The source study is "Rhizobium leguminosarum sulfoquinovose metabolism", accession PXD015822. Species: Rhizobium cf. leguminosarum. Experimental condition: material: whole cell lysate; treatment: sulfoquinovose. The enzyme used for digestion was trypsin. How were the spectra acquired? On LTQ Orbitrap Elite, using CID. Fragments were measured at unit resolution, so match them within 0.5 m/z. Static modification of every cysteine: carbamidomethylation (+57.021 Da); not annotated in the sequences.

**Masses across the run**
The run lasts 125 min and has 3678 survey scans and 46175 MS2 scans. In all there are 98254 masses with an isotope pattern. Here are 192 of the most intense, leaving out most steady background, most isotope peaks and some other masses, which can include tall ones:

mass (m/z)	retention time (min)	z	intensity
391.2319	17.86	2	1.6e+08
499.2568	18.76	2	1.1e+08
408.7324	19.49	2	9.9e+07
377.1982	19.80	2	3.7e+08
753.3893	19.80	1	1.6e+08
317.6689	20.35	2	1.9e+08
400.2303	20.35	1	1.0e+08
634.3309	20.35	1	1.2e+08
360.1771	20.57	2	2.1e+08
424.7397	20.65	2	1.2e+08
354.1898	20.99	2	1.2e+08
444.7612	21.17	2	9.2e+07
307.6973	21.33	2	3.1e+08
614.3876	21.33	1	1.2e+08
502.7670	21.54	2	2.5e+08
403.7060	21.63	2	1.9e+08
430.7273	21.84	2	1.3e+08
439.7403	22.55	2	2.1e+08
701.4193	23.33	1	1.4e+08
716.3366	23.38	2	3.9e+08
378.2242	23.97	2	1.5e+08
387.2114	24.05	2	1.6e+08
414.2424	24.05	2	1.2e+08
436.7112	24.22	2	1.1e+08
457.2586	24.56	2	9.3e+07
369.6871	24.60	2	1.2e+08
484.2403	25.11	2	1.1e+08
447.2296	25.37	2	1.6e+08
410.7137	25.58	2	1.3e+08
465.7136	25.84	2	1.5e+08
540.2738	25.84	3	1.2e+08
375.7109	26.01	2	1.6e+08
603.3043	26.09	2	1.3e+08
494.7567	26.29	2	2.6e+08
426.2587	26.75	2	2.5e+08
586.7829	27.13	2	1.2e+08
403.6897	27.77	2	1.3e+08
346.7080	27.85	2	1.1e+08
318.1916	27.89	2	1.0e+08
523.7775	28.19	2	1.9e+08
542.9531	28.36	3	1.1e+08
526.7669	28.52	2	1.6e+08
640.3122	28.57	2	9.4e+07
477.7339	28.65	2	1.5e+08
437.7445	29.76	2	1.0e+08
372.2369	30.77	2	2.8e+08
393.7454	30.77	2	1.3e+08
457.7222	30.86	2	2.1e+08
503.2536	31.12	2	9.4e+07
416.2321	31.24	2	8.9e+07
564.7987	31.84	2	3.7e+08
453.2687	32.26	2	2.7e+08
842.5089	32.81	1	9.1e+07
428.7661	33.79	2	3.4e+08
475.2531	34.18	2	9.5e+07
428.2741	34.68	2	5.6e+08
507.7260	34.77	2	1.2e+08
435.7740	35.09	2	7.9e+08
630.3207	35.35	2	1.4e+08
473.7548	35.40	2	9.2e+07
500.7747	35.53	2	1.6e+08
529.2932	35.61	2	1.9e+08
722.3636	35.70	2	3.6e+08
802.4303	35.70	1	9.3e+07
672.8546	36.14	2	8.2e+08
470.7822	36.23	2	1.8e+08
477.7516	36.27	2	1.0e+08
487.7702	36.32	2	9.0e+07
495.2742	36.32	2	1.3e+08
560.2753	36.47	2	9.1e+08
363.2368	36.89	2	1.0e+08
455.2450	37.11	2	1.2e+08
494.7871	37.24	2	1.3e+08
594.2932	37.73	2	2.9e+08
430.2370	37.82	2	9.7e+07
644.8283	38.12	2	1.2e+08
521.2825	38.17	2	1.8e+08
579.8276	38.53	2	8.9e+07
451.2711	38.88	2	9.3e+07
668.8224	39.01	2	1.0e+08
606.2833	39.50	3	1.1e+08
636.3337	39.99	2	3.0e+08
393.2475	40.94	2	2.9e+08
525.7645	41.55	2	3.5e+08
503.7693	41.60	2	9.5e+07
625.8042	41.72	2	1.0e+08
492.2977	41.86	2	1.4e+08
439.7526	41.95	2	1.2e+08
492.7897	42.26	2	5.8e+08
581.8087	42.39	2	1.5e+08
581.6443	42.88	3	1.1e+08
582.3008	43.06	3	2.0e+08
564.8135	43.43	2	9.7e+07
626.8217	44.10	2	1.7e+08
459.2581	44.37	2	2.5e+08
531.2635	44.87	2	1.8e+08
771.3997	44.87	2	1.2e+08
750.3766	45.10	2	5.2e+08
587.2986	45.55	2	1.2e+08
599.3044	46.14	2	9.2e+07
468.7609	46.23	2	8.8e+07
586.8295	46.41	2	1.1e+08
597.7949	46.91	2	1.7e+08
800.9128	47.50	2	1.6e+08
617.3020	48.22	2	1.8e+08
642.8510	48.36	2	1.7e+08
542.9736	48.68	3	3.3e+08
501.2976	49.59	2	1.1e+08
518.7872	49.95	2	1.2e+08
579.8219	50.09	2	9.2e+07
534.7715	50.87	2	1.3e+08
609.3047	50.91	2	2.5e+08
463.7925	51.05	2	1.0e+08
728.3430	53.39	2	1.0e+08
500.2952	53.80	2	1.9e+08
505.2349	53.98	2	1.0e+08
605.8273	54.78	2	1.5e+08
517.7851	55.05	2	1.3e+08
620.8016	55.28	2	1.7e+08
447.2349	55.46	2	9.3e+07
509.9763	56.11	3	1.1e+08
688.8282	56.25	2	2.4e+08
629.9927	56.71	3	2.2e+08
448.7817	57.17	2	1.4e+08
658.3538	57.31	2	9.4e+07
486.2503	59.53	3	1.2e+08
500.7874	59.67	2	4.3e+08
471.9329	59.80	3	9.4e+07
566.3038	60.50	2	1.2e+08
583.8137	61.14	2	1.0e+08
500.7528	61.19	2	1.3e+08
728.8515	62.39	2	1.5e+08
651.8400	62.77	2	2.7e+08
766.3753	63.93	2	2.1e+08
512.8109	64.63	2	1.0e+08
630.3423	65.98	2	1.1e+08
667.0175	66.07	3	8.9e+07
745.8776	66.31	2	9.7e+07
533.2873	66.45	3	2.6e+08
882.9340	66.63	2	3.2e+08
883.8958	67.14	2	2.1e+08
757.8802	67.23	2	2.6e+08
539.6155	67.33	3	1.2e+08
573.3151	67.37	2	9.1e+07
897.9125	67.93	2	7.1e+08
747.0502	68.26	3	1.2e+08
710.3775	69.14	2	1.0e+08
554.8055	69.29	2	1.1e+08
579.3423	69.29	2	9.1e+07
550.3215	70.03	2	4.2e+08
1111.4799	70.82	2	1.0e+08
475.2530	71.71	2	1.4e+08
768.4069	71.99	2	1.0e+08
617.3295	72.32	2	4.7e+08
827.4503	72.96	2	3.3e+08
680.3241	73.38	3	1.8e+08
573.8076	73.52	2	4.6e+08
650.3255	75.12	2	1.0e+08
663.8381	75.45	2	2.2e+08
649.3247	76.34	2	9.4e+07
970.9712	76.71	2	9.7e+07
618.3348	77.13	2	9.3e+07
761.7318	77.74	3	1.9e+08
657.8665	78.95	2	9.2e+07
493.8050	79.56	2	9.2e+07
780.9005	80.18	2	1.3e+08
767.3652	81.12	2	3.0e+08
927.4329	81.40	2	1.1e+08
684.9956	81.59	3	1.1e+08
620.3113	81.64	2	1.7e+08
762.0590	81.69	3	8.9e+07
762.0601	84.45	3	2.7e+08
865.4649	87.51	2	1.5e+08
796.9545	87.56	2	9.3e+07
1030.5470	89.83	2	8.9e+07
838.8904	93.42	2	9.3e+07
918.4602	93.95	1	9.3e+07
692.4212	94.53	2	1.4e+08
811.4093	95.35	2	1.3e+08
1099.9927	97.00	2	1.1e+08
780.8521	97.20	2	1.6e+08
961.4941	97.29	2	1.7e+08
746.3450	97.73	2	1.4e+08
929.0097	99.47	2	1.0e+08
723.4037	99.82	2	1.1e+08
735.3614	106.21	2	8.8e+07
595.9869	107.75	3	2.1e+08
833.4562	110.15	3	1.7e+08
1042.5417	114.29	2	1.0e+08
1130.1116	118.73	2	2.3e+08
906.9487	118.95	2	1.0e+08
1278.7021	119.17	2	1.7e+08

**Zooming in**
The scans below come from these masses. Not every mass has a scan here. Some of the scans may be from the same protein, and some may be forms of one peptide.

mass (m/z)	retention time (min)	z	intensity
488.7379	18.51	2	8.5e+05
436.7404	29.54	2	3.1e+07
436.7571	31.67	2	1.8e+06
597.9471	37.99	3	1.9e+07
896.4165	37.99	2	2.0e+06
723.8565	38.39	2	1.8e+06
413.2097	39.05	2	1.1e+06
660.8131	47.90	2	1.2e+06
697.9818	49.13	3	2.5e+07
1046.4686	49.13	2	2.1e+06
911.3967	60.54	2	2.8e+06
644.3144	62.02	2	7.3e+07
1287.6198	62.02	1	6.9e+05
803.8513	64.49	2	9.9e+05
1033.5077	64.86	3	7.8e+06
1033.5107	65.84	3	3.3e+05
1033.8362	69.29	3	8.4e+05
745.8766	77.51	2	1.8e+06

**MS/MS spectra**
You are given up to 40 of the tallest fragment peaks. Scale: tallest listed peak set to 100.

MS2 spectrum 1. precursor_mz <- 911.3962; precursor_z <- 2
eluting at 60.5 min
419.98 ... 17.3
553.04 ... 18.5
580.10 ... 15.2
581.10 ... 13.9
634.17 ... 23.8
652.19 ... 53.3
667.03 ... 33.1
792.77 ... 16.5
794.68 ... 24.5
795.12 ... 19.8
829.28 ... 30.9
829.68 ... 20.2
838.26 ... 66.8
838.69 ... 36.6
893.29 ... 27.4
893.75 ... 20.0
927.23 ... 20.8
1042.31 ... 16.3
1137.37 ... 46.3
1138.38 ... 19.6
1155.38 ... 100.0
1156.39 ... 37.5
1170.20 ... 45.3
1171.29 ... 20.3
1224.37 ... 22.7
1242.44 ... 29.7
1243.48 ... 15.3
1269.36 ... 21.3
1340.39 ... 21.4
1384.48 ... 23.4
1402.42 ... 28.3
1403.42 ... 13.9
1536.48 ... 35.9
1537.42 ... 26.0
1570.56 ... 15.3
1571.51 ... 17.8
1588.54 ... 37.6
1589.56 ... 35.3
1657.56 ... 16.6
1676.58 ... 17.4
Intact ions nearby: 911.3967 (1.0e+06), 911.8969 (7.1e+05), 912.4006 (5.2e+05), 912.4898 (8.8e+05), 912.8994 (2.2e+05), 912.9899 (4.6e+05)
Candidate: ERPVAVCDDISCWSQ
ID confidence: almost certain
Protein: Peptidoglycan-associated lipoprotein (pal, A0AAE2SZ26, Rhizobium leguminosarum)
Assigned peaks: 419.98 [y3], 553.04 [b5], 580.10 [y4], 634.17 [b6-H2O], 652.19 [b6], 667.03 [y5], 794.68 [b13²⁺], 838.26 [b14²⁺], 927.23 [b8], 1042.31 [b9], 1137.37 [b10-H2O], 1155.38 [b10], 1156.39 [b10+i], 1170.20 [y9], 1171.29 [y9+i], 1224.37 [b11-H2O], 1242.44 [b11], 1243.48 [b11+i], 1269.36 [y10], 1340.39 [y11], 1384.48 [b12-H2O], 1402.42 [b12], 1403.42 [b12+i], 1536.48 [y13], 1537.42 [y13+i], 1570.56 [b13-H2O], 1571.51 [b13-NH3], 1588.54 [b13], 1589.56 [b13+i], 1657.56 [b14-H2O]

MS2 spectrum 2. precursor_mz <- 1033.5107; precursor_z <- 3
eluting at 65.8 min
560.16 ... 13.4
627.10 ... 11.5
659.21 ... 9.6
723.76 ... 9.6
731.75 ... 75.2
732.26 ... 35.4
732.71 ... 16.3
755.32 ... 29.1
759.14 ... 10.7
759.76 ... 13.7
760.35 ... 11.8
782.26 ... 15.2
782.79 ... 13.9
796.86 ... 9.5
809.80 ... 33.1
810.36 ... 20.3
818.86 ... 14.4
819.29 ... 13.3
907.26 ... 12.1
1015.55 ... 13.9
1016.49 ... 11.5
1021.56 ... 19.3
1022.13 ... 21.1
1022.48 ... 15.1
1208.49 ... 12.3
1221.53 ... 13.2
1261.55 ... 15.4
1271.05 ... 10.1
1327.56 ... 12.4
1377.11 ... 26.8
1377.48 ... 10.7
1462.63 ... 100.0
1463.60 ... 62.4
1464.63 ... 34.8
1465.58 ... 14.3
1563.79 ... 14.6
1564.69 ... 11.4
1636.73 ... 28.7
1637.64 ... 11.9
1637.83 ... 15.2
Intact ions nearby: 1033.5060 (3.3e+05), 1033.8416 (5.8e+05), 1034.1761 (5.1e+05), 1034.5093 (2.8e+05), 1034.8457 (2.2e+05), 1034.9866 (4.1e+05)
Candidate: KPPNSAGDLGLGTGAGAATPGSAQDFTVNVGDR
ID confidence: highly likely
Protein: a variant or close relative of Peptidoglycan-associated lipoprotein (pal, A0AAE2SZ26, Rhizobium leguminosarum)
Assigned peaks: 560.16 [y5], 659.21 [y6], 723.76 [b17-H2O²⁺], 731.75 [y14²⁺], 759.76 [b18-NH3²⁺ or b18-H2O²⁺], 760.35 [y7], 782.26 [y15²⁺], 809.80 [b19-H2O²⁺], 818.86 [b19²⁺], 907.26 [y8], 1208.49 [b13], 1221.53 [y11], 1261.55 [b28-NH3²⁺ or b28-H2O²⁺], 1327.56 [b29²⁺], 1377.11 [b30²⁺], 1462.63 [y14], 1463.60 [y14+i], 1563.79 [y15], 1564.69 [y15+i], 1636.73 [b19], 1637.64 [b19+i]

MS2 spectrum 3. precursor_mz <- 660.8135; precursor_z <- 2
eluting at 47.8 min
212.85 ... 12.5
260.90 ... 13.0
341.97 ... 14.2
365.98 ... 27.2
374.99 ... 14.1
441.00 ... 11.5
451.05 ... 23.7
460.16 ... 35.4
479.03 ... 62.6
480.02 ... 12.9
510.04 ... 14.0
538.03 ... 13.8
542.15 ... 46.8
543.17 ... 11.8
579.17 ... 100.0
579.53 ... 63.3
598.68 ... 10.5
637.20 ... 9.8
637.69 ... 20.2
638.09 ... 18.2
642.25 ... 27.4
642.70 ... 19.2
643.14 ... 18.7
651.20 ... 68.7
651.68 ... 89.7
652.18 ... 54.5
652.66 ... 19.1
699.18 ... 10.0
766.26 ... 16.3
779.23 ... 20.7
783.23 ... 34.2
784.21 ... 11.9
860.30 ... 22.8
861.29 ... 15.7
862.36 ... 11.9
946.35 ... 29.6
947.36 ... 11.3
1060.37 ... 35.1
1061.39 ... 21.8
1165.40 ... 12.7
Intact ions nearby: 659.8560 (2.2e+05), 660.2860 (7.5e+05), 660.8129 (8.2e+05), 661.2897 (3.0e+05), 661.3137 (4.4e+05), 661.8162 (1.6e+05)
Candidate: YPNYQITVEGH
ID confidence: almost certain
Protein: Peptidoglycan-associated lipoprotein (pal, A0AAE2SZ26, Rhizobium leguminosarum)
Assigned peaks: 212.85 [y2], 260.90 [b2], 341.97 [y3], 374.99 [b3], 441.00 [y4], 510.04 [a4], 538.03 [b4], 542.15 [y5], 543.17 [y5+i], 579.17 [y10²⁺], 637.20 [y6-H2O], 651.68 [prec-H2O²⁺], 766.26 [y7-NH3], 779.23 [b6], 783.23 [y7], 784.21 [y7+i], 946.35 [y8], 947.36 [y8+i], 1060.37 [y9], 1061.39 [y9+i], 1165.40 [b10]

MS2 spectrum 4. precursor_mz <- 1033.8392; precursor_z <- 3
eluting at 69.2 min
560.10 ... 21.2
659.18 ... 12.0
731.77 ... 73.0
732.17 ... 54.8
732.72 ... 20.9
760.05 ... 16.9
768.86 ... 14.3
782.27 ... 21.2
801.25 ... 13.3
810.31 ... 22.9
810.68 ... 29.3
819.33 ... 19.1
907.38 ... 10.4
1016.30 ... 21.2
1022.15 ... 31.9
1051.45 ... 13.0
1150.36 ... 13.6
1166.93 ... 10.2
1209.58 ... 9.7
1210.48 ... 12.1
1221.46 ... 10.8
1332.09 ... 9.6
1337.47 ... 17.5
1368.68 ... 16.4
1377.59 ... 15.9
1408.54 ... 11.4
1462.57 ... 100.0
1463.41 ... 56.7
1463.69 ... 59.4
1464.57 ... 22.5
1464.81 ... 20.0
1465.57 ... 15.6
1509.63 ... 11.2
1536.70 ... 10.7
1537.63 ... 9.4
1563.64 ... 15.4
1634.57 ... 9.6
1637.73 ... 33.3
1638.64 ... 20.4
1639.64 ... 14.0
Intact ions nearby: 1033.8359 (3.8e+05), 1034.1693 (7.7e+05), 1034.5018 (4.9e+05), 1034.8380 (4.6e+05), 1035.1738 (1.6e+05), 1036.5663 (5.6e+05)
Relative to scan 2, the neutral mass is about 0.99 Da heavier. The peaks in common include that scan's y5, y6, y8, y11, y14, y14²⁺, y15 and y15²⁺.
Candidate: KPPN[Deamidated]SAGDLGLGTGAGAATPGSAQDFTVNVGDR
ID confidence: more likely than not
Protein: a variant or close relative of Peptidoglycan-associated lipoprotein (pal, A0AAE2SZ26, Rhizobium leguminosarum), if the peptide is right
Assigned peaks: 560.10 [y5], 659.18 [y6], 731.77 [y14²⁺], 768.86 [b18²⁺], 782.27 [y15²⁺], 810.31 [b19-H2O²⁺], 819.33 [b19²⁺], 907.38 [y8], 1016.30 [y22-NH3²⁺ or y22-H2O²⁺], 1022.15 [y9], 1051.45 [b11], 1150.36 [y10], 1166.93 [y25²⁺], 1209.58 [b13], 1221.46 [y11], 1332.09 [y29²⁺], 1337.47 [b15], 1377.59 [b30²⁺ or b16-NH3], 1462.57 [y14], 1463.41 [y14+i], 1536.70 [b18], 1537.63 [b18+i], 1563.64 [y15], 1634.57 [y16], 1637.73 [b19], 1638.64 [b19+i]

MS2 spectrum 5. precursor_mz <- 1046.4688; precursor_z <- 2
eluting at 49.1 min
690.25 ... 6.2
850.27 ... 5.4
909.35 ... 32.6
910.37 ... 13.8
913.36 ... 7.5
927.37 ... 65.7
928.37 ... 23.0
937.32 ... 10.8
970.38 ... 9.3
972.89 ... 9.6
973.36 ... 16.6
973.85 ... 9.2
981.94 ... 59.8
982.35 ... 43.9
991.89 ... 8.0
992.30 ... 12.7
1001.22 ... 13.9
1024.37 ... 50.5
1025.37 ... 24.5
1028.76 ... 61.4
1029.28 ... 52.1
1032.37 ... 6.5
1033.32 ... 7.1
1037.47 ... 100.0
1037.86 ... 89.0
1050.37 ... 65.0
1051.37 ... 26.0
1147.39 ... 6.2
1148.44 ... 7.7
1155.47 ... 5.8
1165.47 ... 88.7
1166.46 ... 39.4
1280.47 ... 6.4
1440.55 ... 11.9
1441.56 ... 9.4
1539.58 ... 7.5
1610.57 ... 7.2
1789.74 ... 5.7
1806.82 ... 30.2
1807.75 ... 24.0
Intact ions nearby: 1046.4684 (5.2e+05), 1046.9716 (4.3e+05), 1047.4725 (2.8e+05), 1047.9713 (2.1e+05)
Compared with scan 1, this peptide measures about 270.15 Da heavier. Recurring here: that scan's b8 and b10. Shifted by that mass: scan 1's y3 to 690.25 (y5 here), y4 to 850.27 (y6 here), y5 to 937.32 (y7 here), y9 to 1440.55 (y11 here), y10 to 1539.58 (y12 here).
Candidate: ERPVAVCDDISCWSQNR
ID confidence: almost certain
Protein: Peptidoglycan-associated lipoprotein (pal, A0AAE2SZ26, Rhizobium leguminosarum)
Assigned peaks: 690.25 [y5], 850.27 [y6], 909.35 [b8-H2O], 927.37 [b8], 928.37 [b8+i], 937.32 [y7], 972.89 [y16-H2O²⁺], 981.94 [y16²⁺], 1024.37 [b9-H2O], 1032.37 [y8-H2O], 1033.32 [y8-NH3], 1037.47 [prec-H2O²⁺], 1050.37 [y8], 1051.37 [y8+i], 1147.39 [y9-H2O], 1148.44 [y9-NH3], 1155.47 [b10], 1165.47 [y9], 1166.46 [y9+i], 1280.47 [y10], 1440.55 [y11], 1441.56 [y11+i], 1539.58 [y12], 1610.57 [y13], 1789.74 [y15-NH3], 1806.82 [y15], 1807.75 [y15+i]

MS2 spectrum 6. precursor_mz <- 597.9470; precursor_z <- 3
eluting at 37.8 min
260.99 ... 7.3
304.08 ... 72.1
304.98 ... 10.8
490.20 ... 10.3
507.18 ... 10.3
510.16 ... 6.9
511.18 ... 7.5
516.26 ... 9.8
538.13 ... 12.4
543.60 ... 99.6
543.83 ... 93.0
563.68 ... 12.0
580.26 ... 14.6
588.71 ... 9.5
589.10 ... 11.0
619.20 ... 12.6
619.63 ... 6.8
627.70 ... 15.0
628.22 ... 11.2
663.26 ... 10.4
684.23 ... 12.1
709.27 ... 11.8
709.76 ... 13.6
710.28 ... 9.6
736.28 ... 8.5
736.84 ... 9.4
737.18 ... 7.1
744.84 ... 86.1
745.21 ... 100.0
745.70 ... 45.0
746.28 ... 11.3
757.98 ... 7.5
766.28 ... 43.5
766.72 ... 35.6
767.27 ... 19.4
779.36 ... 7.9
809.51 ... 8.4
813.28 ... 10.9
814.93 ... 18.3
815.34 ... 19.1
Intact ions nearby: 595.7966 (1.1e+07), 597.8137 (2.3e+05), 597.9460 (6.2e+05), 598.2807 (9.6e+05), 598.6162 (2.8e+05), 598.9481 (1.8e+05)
Compared with scan 3, this peptide measures about 471.21 Da heavier. Recurring here: scan 3's b2, b4 and b6. Moved by the same mass: scan 3's y2 to 684.23 (y6 here), y3 to 813.28 (y7 here).
Candidate: YPNYQITVEGHADER
ID confidence: almost certain
Protein: Peptidoglycan-associated lipoprotein (pal, A0AAE2SZ26, Rhizobium leguminosarum)
Assigned peaks: 260.99 [b2], 304.08 [y2], 490.20 [y4], 507.18 [y9²⁺], 510.16 [a4], 511.18 [y13³⁺], 538.13 [b4], 543.60 [y14³⁺], 563.68 [y10²⁺], 627.70 [y11²⁺], 684.23 [y6], 709.76 [y12²⁺], 745.21 [b13²⁺], 766.28 [y13²⁺], 779.36 [b6], 809.51 [b14²⁺], 813.28 [y7], 815.34 [y14²⁺]

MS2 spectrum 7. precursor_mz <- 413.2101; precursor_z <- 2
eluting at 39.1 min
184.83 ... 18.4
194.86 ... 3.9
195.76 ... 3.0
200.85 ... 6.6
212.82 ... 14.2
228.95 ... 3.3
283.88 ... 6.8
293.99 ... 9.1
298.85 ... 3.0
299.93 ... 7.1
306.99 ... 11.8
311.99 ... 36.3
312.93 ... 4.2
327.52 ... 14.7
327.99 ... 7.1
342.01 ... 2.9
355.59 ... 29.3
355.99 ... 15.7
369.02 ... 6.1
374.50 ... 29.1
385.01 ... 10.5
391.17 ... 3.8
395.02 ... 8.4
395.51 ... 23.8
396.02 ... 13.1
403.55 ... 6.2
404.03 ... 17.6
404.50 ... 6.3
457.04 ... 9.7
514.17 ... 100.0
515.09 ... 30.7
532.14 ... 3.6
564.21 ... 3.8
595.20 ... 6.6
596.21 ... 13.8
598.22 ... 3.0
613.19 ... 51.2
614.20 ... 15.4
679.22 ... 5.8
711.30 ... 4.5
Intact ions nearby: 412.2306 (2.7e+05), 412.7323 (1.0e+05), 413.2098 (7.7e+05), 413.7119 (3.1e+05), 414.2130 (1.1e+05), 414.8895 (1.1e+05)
Candidate: DPVGYFK
ID confidence: almost certain
Protein: Bifunctional folylpolyglutamate synthase/dihydrofolate synthase (A4A59_023155, A0ACD5F4C6, Rhizobium leguminosarum)
Assigned peaks: 184.83 [a2], 194.86 [b2-H2O], 212.82 [b2], 293.99 [y2 or b3-H2O], 306.99 [y5²⁺], 311.99 [b3], 355.59 [y6²⁺], 369.02 [b4], 404.03 [prec-H2O²⁺], 457.04 [y3], 514.17 [y4], 515.09 [y4+i], 532.14 [b5], 595.20 [y5-H2O], 596.21 [y5-NH3], 613.19 [y5], 614.20 [y5+i], 679.22 [b6]

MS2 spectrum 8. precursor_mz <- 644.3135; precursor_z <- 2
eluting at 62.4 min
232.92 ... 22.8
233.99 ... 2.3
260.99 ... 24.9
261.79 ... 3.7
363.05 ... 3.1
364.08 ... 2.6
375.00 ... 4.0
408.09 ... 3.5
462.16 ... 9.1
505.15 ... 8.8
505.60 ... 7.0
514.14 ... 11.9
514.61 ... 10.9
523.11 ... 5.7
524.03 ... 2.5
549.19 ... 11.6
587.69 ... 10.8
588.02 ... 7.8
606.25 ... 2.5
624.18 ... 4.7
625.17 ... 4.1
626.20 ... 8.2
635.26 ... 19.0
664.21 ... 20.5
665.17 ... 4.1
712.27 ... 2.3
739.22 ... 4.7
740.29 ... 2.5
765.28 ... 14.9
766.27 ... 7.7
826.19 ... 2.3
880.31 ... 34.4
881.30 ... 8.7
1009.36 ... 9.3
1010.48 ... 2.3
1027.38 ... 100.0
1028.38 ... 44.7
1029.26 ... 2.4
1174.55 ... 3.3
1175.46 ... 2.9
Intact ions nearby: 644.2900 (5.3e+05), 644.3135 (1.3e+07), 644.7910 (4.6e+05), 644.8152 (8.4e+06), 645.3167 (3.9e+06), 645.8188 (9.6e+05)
Candidate: IFFDTDSSSIR
ID confidence: almost certain
Protein: Peptidoglycan-associated lipoprotein (pal, A0AAE2SZ26, Rhizobium leguminosarum)
Assigned peaks: 232.92 [a2], 260.99 [b2], 375.00 [y3], 408.09 [b3], 462.16 [y4], 505.15 [b4-H2O], 514.14 [y9²⁺], 523.11 [b4], 524.03 [b4+i], 549.19 [y5], 587.69 [y10²⁺], 606.25 [b5-H2O], 624.18 [b5], 635.26 [prec-H2O²⁺], 664.21 [y6], 665.17 [y6+i], 739.22 [b6], 740.29 [b6+i], 765.28 [y7], 766.27 [y7+i], 826.19 [b7], 880.31 [y8], 881.30 [y8+i], 1009.36 [y9-H2O], 1010.48 [y9-H2O+i], 1027.38 [y9], 1028.38 [y9+i], 1174.55 [y10], 1175.46 [y10+i]

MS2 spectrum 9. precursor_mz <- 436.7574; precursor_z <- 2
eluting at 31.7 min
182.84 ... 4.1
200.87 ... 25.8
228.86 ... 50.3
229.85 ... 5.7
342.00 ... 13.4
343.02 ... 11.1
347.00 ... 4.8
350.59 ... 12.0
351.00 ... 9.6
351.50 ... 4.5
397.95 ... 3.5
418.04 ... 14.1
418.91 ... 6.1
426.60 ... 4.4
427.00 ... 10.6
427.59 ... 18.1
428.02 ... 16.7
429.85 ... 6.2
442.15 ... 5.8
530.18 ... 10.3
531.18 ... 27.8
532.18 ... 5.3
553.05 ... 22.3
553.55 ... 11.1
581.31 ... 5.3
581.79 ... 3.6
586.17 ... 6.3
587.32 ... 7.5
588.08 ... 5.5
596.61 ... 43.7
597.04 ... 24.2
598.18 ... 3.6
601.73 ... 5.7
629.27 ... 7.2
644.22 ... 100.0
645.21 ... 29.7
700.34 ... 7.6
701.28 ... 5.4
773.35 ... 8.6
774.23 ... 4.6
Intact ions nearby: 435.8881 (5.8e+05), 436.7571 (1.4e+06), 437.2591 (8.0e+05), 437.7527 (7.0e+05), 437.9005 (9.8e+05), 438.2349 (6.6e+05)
Candidate: VELIAAEK
ID confidence: almost certain
Protein: Bifunctional folylpolyglutamate synthase/dihydrofolate synthase (A4A59_023155, A0ACD5F4C6, Rhizobium leguminosarum)
Assigned peaks: 200.87 [a2], 228.86 [b2], 342.00 [b3], 347.00 [y3], 418.04 [y4], 427.59 [prec-H2O²⁺], 531.18 [y5], 532.18 [y5+i], 597.04 [b6], 598.18 [b6+i], 644.22 [y6], 645.21 [y6+i], 773.35 [y7], 774.23 [y7+i]

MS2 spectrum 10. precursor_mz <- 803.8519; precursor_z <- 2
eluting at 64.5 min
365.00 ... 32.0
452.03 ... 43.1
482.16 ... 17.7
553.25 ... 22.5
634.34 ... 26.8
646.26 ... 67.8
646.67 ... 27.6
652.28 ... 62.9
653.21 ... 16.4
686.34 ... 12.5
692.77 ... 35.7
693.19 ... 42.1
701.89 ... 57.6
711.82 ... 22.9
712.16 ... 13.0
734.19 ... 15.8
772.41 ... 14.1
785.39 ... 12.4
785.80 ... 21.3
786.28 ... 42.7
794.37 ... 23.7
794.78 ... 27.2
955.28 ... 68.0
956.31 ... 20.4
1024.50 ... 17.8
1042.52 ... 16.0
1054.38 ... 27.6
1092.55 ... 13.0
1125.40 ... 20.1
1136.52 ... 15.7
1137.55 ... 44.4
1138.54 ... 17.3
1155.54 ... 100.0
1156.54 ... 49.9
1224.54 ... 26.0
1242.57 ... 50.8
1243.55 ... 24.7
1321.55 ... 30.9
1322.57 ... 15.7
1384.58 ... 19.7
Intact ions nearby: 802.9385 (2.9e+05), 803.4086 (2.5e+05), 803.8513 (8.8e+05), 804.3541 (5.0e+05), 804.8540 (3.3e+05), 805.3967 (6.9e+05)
Relative to scan 1, the neutral mass is about 215.09 Da lighter. Shared peaks include that scan's b5, b6, b9, b10 and b11. Shifted by that mass: scan 1's y4 to 365.00 (y2 here), y5 to 452.03 (y3 here), y9 to 955.28 (y7 here), y10 to 1054.38 (y8 here), y11 to 1125.40 (y9 here).
Candidate: ERPVAVCDDISCW
ID confidence: almost certain
Protein: Peptidoglycan-associated lipoprotein (pal, A0AAE2SZ26, Rhizobium leguminosarum)
Assigned peaks: 365.00 [y2], 452.03 [y3], 482.16 [b4], 553.25 [b5], 634.34 [b6-H2O], 652.28 [b6], 653.21 [b6+i], 701.89 [b12²⁺], 794.37 [b7-H2O], 794.78 [prec-H2O²⁺], 955.28 [y7], 956.31 [y7+i], 1024.50 [b9-H2O], 1042.52 [b9], 1054.38 [y8], 1125.40 [y9], 1137.55 [b10-H2O], 1138.54 [b10-H2O+i], 1155.54 [b10], 1156.54 [b10+i], 1224.54 [y10 or b11-H2O], 1242.57 [b11], 1243.55 [b11+i], 1321.55 [y11], 1322.57 [y11+i], 1384.58 [b12-H2O]

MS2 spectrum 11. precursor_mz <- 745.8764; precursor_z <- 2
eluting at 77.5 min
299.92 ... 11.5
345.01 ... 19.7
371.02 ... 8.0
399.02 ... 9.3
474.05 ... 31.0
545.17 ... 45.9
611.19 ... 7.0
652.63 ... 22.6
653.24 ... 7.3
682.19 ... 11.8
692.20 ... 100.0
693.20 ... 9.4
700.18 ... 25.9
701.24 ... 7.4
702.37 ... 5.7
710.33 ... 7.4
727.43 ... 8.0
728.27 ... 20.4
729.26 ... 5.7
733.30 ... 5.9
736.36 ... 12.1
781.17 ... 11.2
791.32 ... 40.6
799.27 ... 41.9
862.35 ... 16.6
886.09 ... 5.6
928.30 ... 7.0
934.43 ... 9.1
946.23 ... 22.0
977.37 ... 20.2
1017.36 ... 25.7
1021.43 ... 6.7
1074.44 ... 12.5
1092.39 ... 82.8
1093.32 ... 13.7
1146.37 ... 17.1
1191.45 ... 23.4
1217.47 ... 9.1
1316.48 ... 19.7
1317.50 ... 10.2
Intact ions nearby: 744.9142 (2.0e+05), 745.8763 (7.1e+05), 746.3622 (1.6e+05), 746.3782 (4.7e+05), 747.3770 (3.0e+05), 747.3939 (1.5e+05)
Candidate: GELVDDAVFAEAVR
ID confidence: almost certain
Protein: Bifunctional folylpolyglutamate synthase/dihydrofolate synthase (A4A59_023155, A0ACD5F4C6, Rhizobium leguminosarum) (or a close relative)
Assigned peaks: 299.92 [b3], 345.01 [y3], 371.02 [a4], 399.02 [b4], 474.05 [y4], 545.17 [y5], 611.19 [b6-H2O], 652.63 [y12²⁺], 682.19 [b7-H2O], 692.20 [y6], 693.20 [y6+i], 700.18 [b7], 701.24 [b7+i], 781.17 [b8-H2O], 791.32 [y7], 799.27 [b8], 862.35 [y8], 928.30 [b9-H2O], 946.23 [b9], 977.37 [y9], 1017.36 [b10], 1074.44 [y10-H2O], 1092.39 [y10], 1093.32 [y10+i], 1146.37 [b11], 1191.45 [y11], 1217.47 [b12], 1316.48 [b13], 1317.50 [b13+i]

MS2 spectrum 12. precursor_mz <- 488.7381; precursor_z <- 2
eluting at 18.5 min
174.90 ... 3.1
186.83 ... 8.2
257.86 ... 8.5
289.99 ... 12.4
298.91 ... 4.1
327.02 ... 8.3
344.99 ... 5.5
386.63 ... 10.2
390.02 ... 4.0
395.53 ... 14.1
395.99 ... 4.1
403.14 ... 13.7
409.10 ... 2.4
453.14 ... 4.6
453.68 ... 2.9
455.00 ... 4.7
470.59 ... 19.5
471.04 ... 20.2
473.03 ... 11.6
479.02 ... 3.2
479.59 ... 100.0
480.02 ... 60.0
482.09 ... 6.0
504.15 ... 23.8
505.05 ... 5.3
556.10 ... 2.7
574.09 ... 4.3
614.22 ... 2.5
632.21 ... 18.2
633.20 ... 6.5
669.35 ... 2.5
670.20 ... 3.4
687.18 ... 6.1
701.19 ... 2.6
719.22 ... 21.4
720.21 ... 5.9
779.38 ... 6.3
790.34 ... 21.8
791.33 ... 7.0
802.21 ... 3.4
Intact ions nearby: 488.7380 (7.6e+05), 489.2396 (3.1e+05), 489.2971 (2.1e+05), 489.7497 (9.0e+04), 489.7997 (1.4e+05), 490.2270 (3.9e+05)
Candidate: ADASQTLDR
ID confidence: almost certain
Protein: Peptidoglycan-associated lipoprotein (pal, A0AAE2SZ26, Rhizobium leguminosarum)
Assigned peaks: 174.90 [y1], 186.83 [b2], 257.86 [b3], 289.99 [y2], 327.02 [b4-H2O], 344.99 [b4], 386.63 [y7-H2O²⁺], 395.53 [y7²⁺], 403.14 [y3], 453.14 [y8²⁺], 455.00 [b5-H2O], 473.03 [b5], 479.59 [prec-H2O²⁺], 504.15 [y4], 505.05 [y4+i], 556.10 [b6-H2O], 574.09 [b6], 614.22 [y5-H2O], 632.21 [y5], 633.20 [y5+i], 670.20 [b7-NH3], 687.18 [b7], 701.19 [y6-H2O], 719.22 [y6], 720.21 [y6+i], 790.34 [y7], 791.33 [y7+i], 802.21 [b8]

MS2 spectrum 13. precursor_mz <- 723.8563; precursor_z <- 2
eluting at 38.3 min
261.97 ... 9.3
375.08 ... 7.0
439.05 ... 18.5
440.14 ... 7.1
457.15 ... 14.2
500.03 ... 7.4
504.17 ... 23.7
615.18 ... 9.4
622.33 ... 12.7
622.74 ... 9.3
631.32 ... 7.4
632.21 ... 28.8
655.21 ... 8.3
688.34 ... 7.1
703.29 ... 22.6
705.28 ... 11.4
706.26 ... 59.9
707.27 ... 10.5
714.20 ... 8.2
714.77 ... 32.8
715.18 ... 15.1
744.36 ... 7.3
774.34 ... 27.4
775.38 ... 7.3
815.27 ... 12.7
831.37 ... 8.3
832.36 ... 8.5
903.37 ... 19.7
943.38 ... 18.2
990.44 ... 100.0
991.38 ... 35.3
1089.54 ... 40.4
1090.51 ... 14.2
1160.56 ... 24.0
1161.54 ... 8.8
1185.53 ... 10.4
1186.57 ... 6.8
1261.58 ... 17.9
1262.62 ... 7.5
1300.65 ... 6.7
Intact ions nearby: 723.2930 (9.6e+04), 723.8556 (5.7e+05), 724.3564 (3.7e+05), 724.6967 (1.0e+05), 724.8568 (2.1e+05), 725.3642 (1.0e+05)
Candidate: GQTAVSEAAQEIDK
ID confidence: almost certain
Protein: Bifunctional folylpolyglutamate synthase/dihydrofolate synthase (A4A59_023155, A0ACD5F4C6, Rhizobium leguminosarum)
Assigned peaks: 261.97 [y2], 375.08 [y3], 439.05 [b5-H2O], 457.15 [b5], 504.17 [y4], 615.18 [y5-NH3], 622.33 [y12-H2O²⁺], 631.32 [y12²⁺], 632.21 [y5], 655.21 [b7-H2O], 703.29 [y6], 714.77 [prec-H2O²⁺], 744.36 [b8], 774.34 [y7], 775.38 [y7+i], 815.27 [b9], 903.37 [y8], 943.38 [b10], 990.44 [y9], 991.38 [y9+i], 1089.54 [y10], 1090.51 [y10+i], 1160.56 [y11], 1161.54 [y11+i], 1185.53 [b12], 1186.57 [b12+i], 1261.58 [y12], 1262.62 [y12+i], 1300.65 [b13]

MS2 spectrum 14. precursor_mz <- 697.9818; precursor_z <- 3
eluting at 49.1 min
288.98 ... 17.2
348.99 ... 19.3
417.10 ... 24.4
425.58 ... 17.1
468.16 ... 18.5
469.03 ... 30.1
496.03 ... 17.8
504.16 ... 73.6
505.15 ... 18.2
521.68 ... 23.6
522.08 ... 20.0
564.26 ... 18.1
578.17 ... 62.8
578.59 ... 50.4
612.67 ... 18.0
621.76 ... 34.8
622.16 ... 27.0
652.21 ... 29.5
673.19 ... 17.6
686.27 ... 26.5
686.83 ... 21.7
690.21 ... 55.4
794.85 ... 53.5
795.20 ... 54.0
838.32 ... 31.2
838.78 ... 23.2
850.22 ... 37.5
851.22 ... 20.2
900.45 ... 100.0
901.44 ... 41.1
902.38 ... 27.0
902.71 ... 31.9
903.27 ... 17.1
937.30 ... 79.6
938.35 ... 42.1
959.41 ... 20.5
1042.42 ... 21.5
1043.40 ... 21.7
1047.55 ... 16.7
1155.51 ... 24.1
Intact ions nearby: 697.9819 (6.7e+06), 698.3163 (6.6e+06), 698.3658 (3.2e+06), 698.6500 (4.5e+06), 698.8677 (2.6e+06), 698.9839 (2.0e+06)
The same neutral mass as scan 5, in a different charge state and at about the same time. Recurring here: that scan's b10, y5, y6 and y7.
Candidate: ERPVAVCDDISCWSQNR
ID confidence: almost certain
Protein: Peptidoglycan-associated lipoprotein (pal, A0AAE2SZ26, Rhizobium leguminosarum)
Assigned peaks: 288.98 [y2], 417.10 [y3], 425.58 [y6²⁺], 469.03 [y7²⁺], 504.16 [y4], 505.15 [y4+i], 521.68 [b9²⁺], 578.17 [b10²⁺], 612.67 [b11-H2O²⁺], 621.76 [b11²⁺], 652.21 [b6], 673.19 [y5-NH3], 690.21 [y5], 795.20 [b13²⁺], 838.32 [b14²⁺], 850.22 [y6], 851.22 [y6+i], 902.71 [b15²⁺], 937.30 [y7], 938.35 [y7+i], 959.41 [b16²⁺], 1042.42 [b9], 1155.51 [b10]

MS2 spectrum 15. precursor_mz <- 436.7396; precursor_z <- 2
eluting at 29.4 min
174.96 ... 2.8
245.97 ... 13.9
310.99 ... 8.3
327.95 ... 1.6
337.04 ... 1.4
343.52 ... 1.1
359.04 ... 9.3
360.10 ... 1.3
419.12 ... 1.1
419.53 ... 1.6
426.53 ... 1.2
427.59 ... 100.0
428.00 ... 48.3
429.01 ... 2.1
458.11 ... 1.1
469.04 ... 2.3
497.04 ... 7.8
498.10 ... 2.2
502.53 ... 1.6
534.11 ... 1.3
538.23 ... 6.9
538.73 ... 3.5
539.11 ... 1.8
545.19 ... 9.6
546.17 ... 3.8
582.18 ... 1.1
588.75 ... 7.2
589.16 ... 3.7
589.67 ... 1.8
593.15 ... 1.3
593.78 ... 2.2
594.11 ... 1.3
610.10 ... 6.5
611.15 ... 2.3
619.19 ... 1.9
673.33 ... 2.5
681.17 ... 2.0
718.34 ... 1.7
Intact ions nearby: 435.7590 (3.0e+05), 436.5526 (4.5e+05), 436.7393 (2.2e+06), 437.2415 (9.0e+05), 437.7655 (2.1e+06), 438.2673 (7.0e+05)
Candidate: QAQWLAR
ID confidence: more likely than not
Protein: Peptidoglycan-associated lipoprotein (pal, A0AAE2SZ26, Rhizobium leguminosarum), if the peptide is right
Assigned peaks: 174.96 [y1], 245.97 [y2], 310.99 [b3-NH3], 359.04 [y3], 360.10 [y3+i], 427.59 [prec-H2O²⁺], 497.04 [b4-NH3], 498.10 [b4-NH3+i], 545.19 [y4], 546.17 [y4+i], 610.10 [b5-NH3], 611.15 [b5-NH3+i], 673.33 [y5]

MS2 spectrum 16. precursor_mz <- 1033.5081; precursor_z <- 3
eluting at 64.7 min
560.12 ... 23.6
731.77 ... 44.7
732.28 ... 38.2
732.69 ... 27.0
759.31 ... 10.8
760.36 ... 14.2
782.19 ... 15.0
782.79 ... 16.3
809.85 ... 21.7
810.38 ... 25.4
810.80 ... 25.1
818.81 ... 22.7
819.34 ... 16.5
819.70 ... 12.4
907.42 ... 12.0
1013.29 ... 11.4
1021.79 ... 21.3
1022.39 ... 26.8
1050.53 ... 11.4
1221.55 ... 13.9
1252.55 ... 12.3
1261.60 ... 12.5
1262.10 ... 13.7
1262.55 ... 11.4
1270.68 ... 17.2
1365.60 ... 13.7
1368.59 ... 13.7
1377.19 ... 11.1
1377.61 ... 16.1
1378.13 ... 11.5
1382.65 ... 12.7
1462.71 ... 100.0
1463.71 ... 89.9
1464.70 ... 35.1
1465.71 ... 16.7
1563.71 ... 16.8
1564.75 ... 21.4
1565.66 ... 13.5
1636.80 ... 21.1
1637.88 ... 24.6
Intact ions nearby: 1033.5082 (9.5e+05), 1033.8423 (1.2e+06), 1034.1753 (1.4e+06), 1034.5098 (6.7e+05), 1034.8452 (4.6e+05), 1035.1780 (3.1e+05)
The same precursor as scan 2. The peaks in common include that scan's b19, b19²⁺, y5, y7, y8, y11, y14²⁺ and y15.
Candidate: KPPNSAGDLGLGTGAGAATPGSAQDFTVNVGDR
ID confidence: highly likely
Protein: a variant or close relative of Peptidoglycan-associated lipoprotein (pal, A0AAE2SZ26, Rhizobium leguminosarum)
Assigned peaks: 560.12 [y5], 731.77 [y14²⁺], 759.31 [b18-H2O²⁺], 760.36 [y7], 810.38 [b19-NH3²⁺ or b19-H2O²⁺], 818.81 [b19²⁺], 907.42 [y8], 1022.39 [y9], 1050.53 [b11], 1221.55 [y11], 1252.55 [y27²⁺], 1261.60 [b28-NH3²⁺ or b28-H2O²⁺], 1365.60 [y13], 1462.71 [y14 or b32²⁺], 1563.71 [y15], 1636.80 [b19], 1637.88 [b19+i]

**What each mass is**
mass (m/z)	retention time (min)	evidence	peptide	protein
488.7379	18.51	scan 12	ADASQTLDR	pal
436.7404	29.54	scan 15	QAQWLAR (uncertain)	pal, if the peptide is right
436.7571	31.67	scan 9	VELIAAEK	Bifunctional folylpolyglutamate synthase/dihydrofolate synthase (A0ACD5F4C6)
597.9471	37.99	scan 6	YPNYQITVEGHADER	pal
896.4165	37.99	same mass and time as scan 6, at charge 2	YPNYQITVEGHADER	pal
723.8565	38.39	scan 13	GQTAVSEAAQEIDK	Bifunctional folylpolyglutamate synthase/dihydrofolate synthase (A0ACD5F4C6)
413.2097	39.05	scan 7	DPVGYFK	Bifunctional folylpolyglutamate synthase/dihydrofolate synthase (A0ACD5F4C6)
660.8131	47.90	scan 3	YPNYQITVEGH	pal
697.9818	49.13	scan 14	ERPVAVCDDISCWSQNR	pal
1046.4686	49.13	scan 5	ERPVAVCDDISCWSQNR	pal
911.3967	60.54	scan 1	ERPVAVCDDISCWSQ	pal
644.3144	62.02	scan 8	IFFDTDSSSIR	pal
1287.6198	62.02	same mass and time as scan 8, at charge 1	IFFDTDSSSIR	pal
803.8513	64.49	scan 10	ERPVAVCDDISCW	pal
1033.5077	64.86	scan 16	KPPNSAGDLGLGTGAGAATPGSAQDFTVNVGDR	a variant or close relative of pal
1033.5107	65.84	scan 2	KPPNSAGDLGLGTGAGAATPGSAQDFTVNVGDR	a variant or close relative of pal
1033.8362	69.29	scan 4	KPPN[Deamidated]SAGDLGLGTGAGAATPGSAQDFTVNVGDR (uncertain)	a variant or close relative of pal, if the peptide is right
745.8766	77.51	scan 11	GELVDDAVFAEAVR	Bifunctional folylpolyglutamate synthase/dihydrofolate synthase (A0ACD5F4C6) (or a close relative)

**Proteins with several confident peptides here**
- Scans 1, 2, 3, 5, 6, 8, 10, 12, 14 and 16: 8 peptides of Peptidoglycan-associated lipoprotein (pal, A0AAE2SZ26, Rhizobium leguminosarum) or of its close relatives. Scans 4 and 15 may belong here too.
- Scans 7, 9, 11 and 13: 4 peptides of Bifunctional folylpolyglutamate synthase/dihydrofolate synthase (A4A59_023155, A0ACD5F4C6, Rhizobium leguminosarum). These scans cover residues 5-18, 102-115, 187-194 and 360-366 of its 450 residues. 1 of the peptides could also come from a close relative.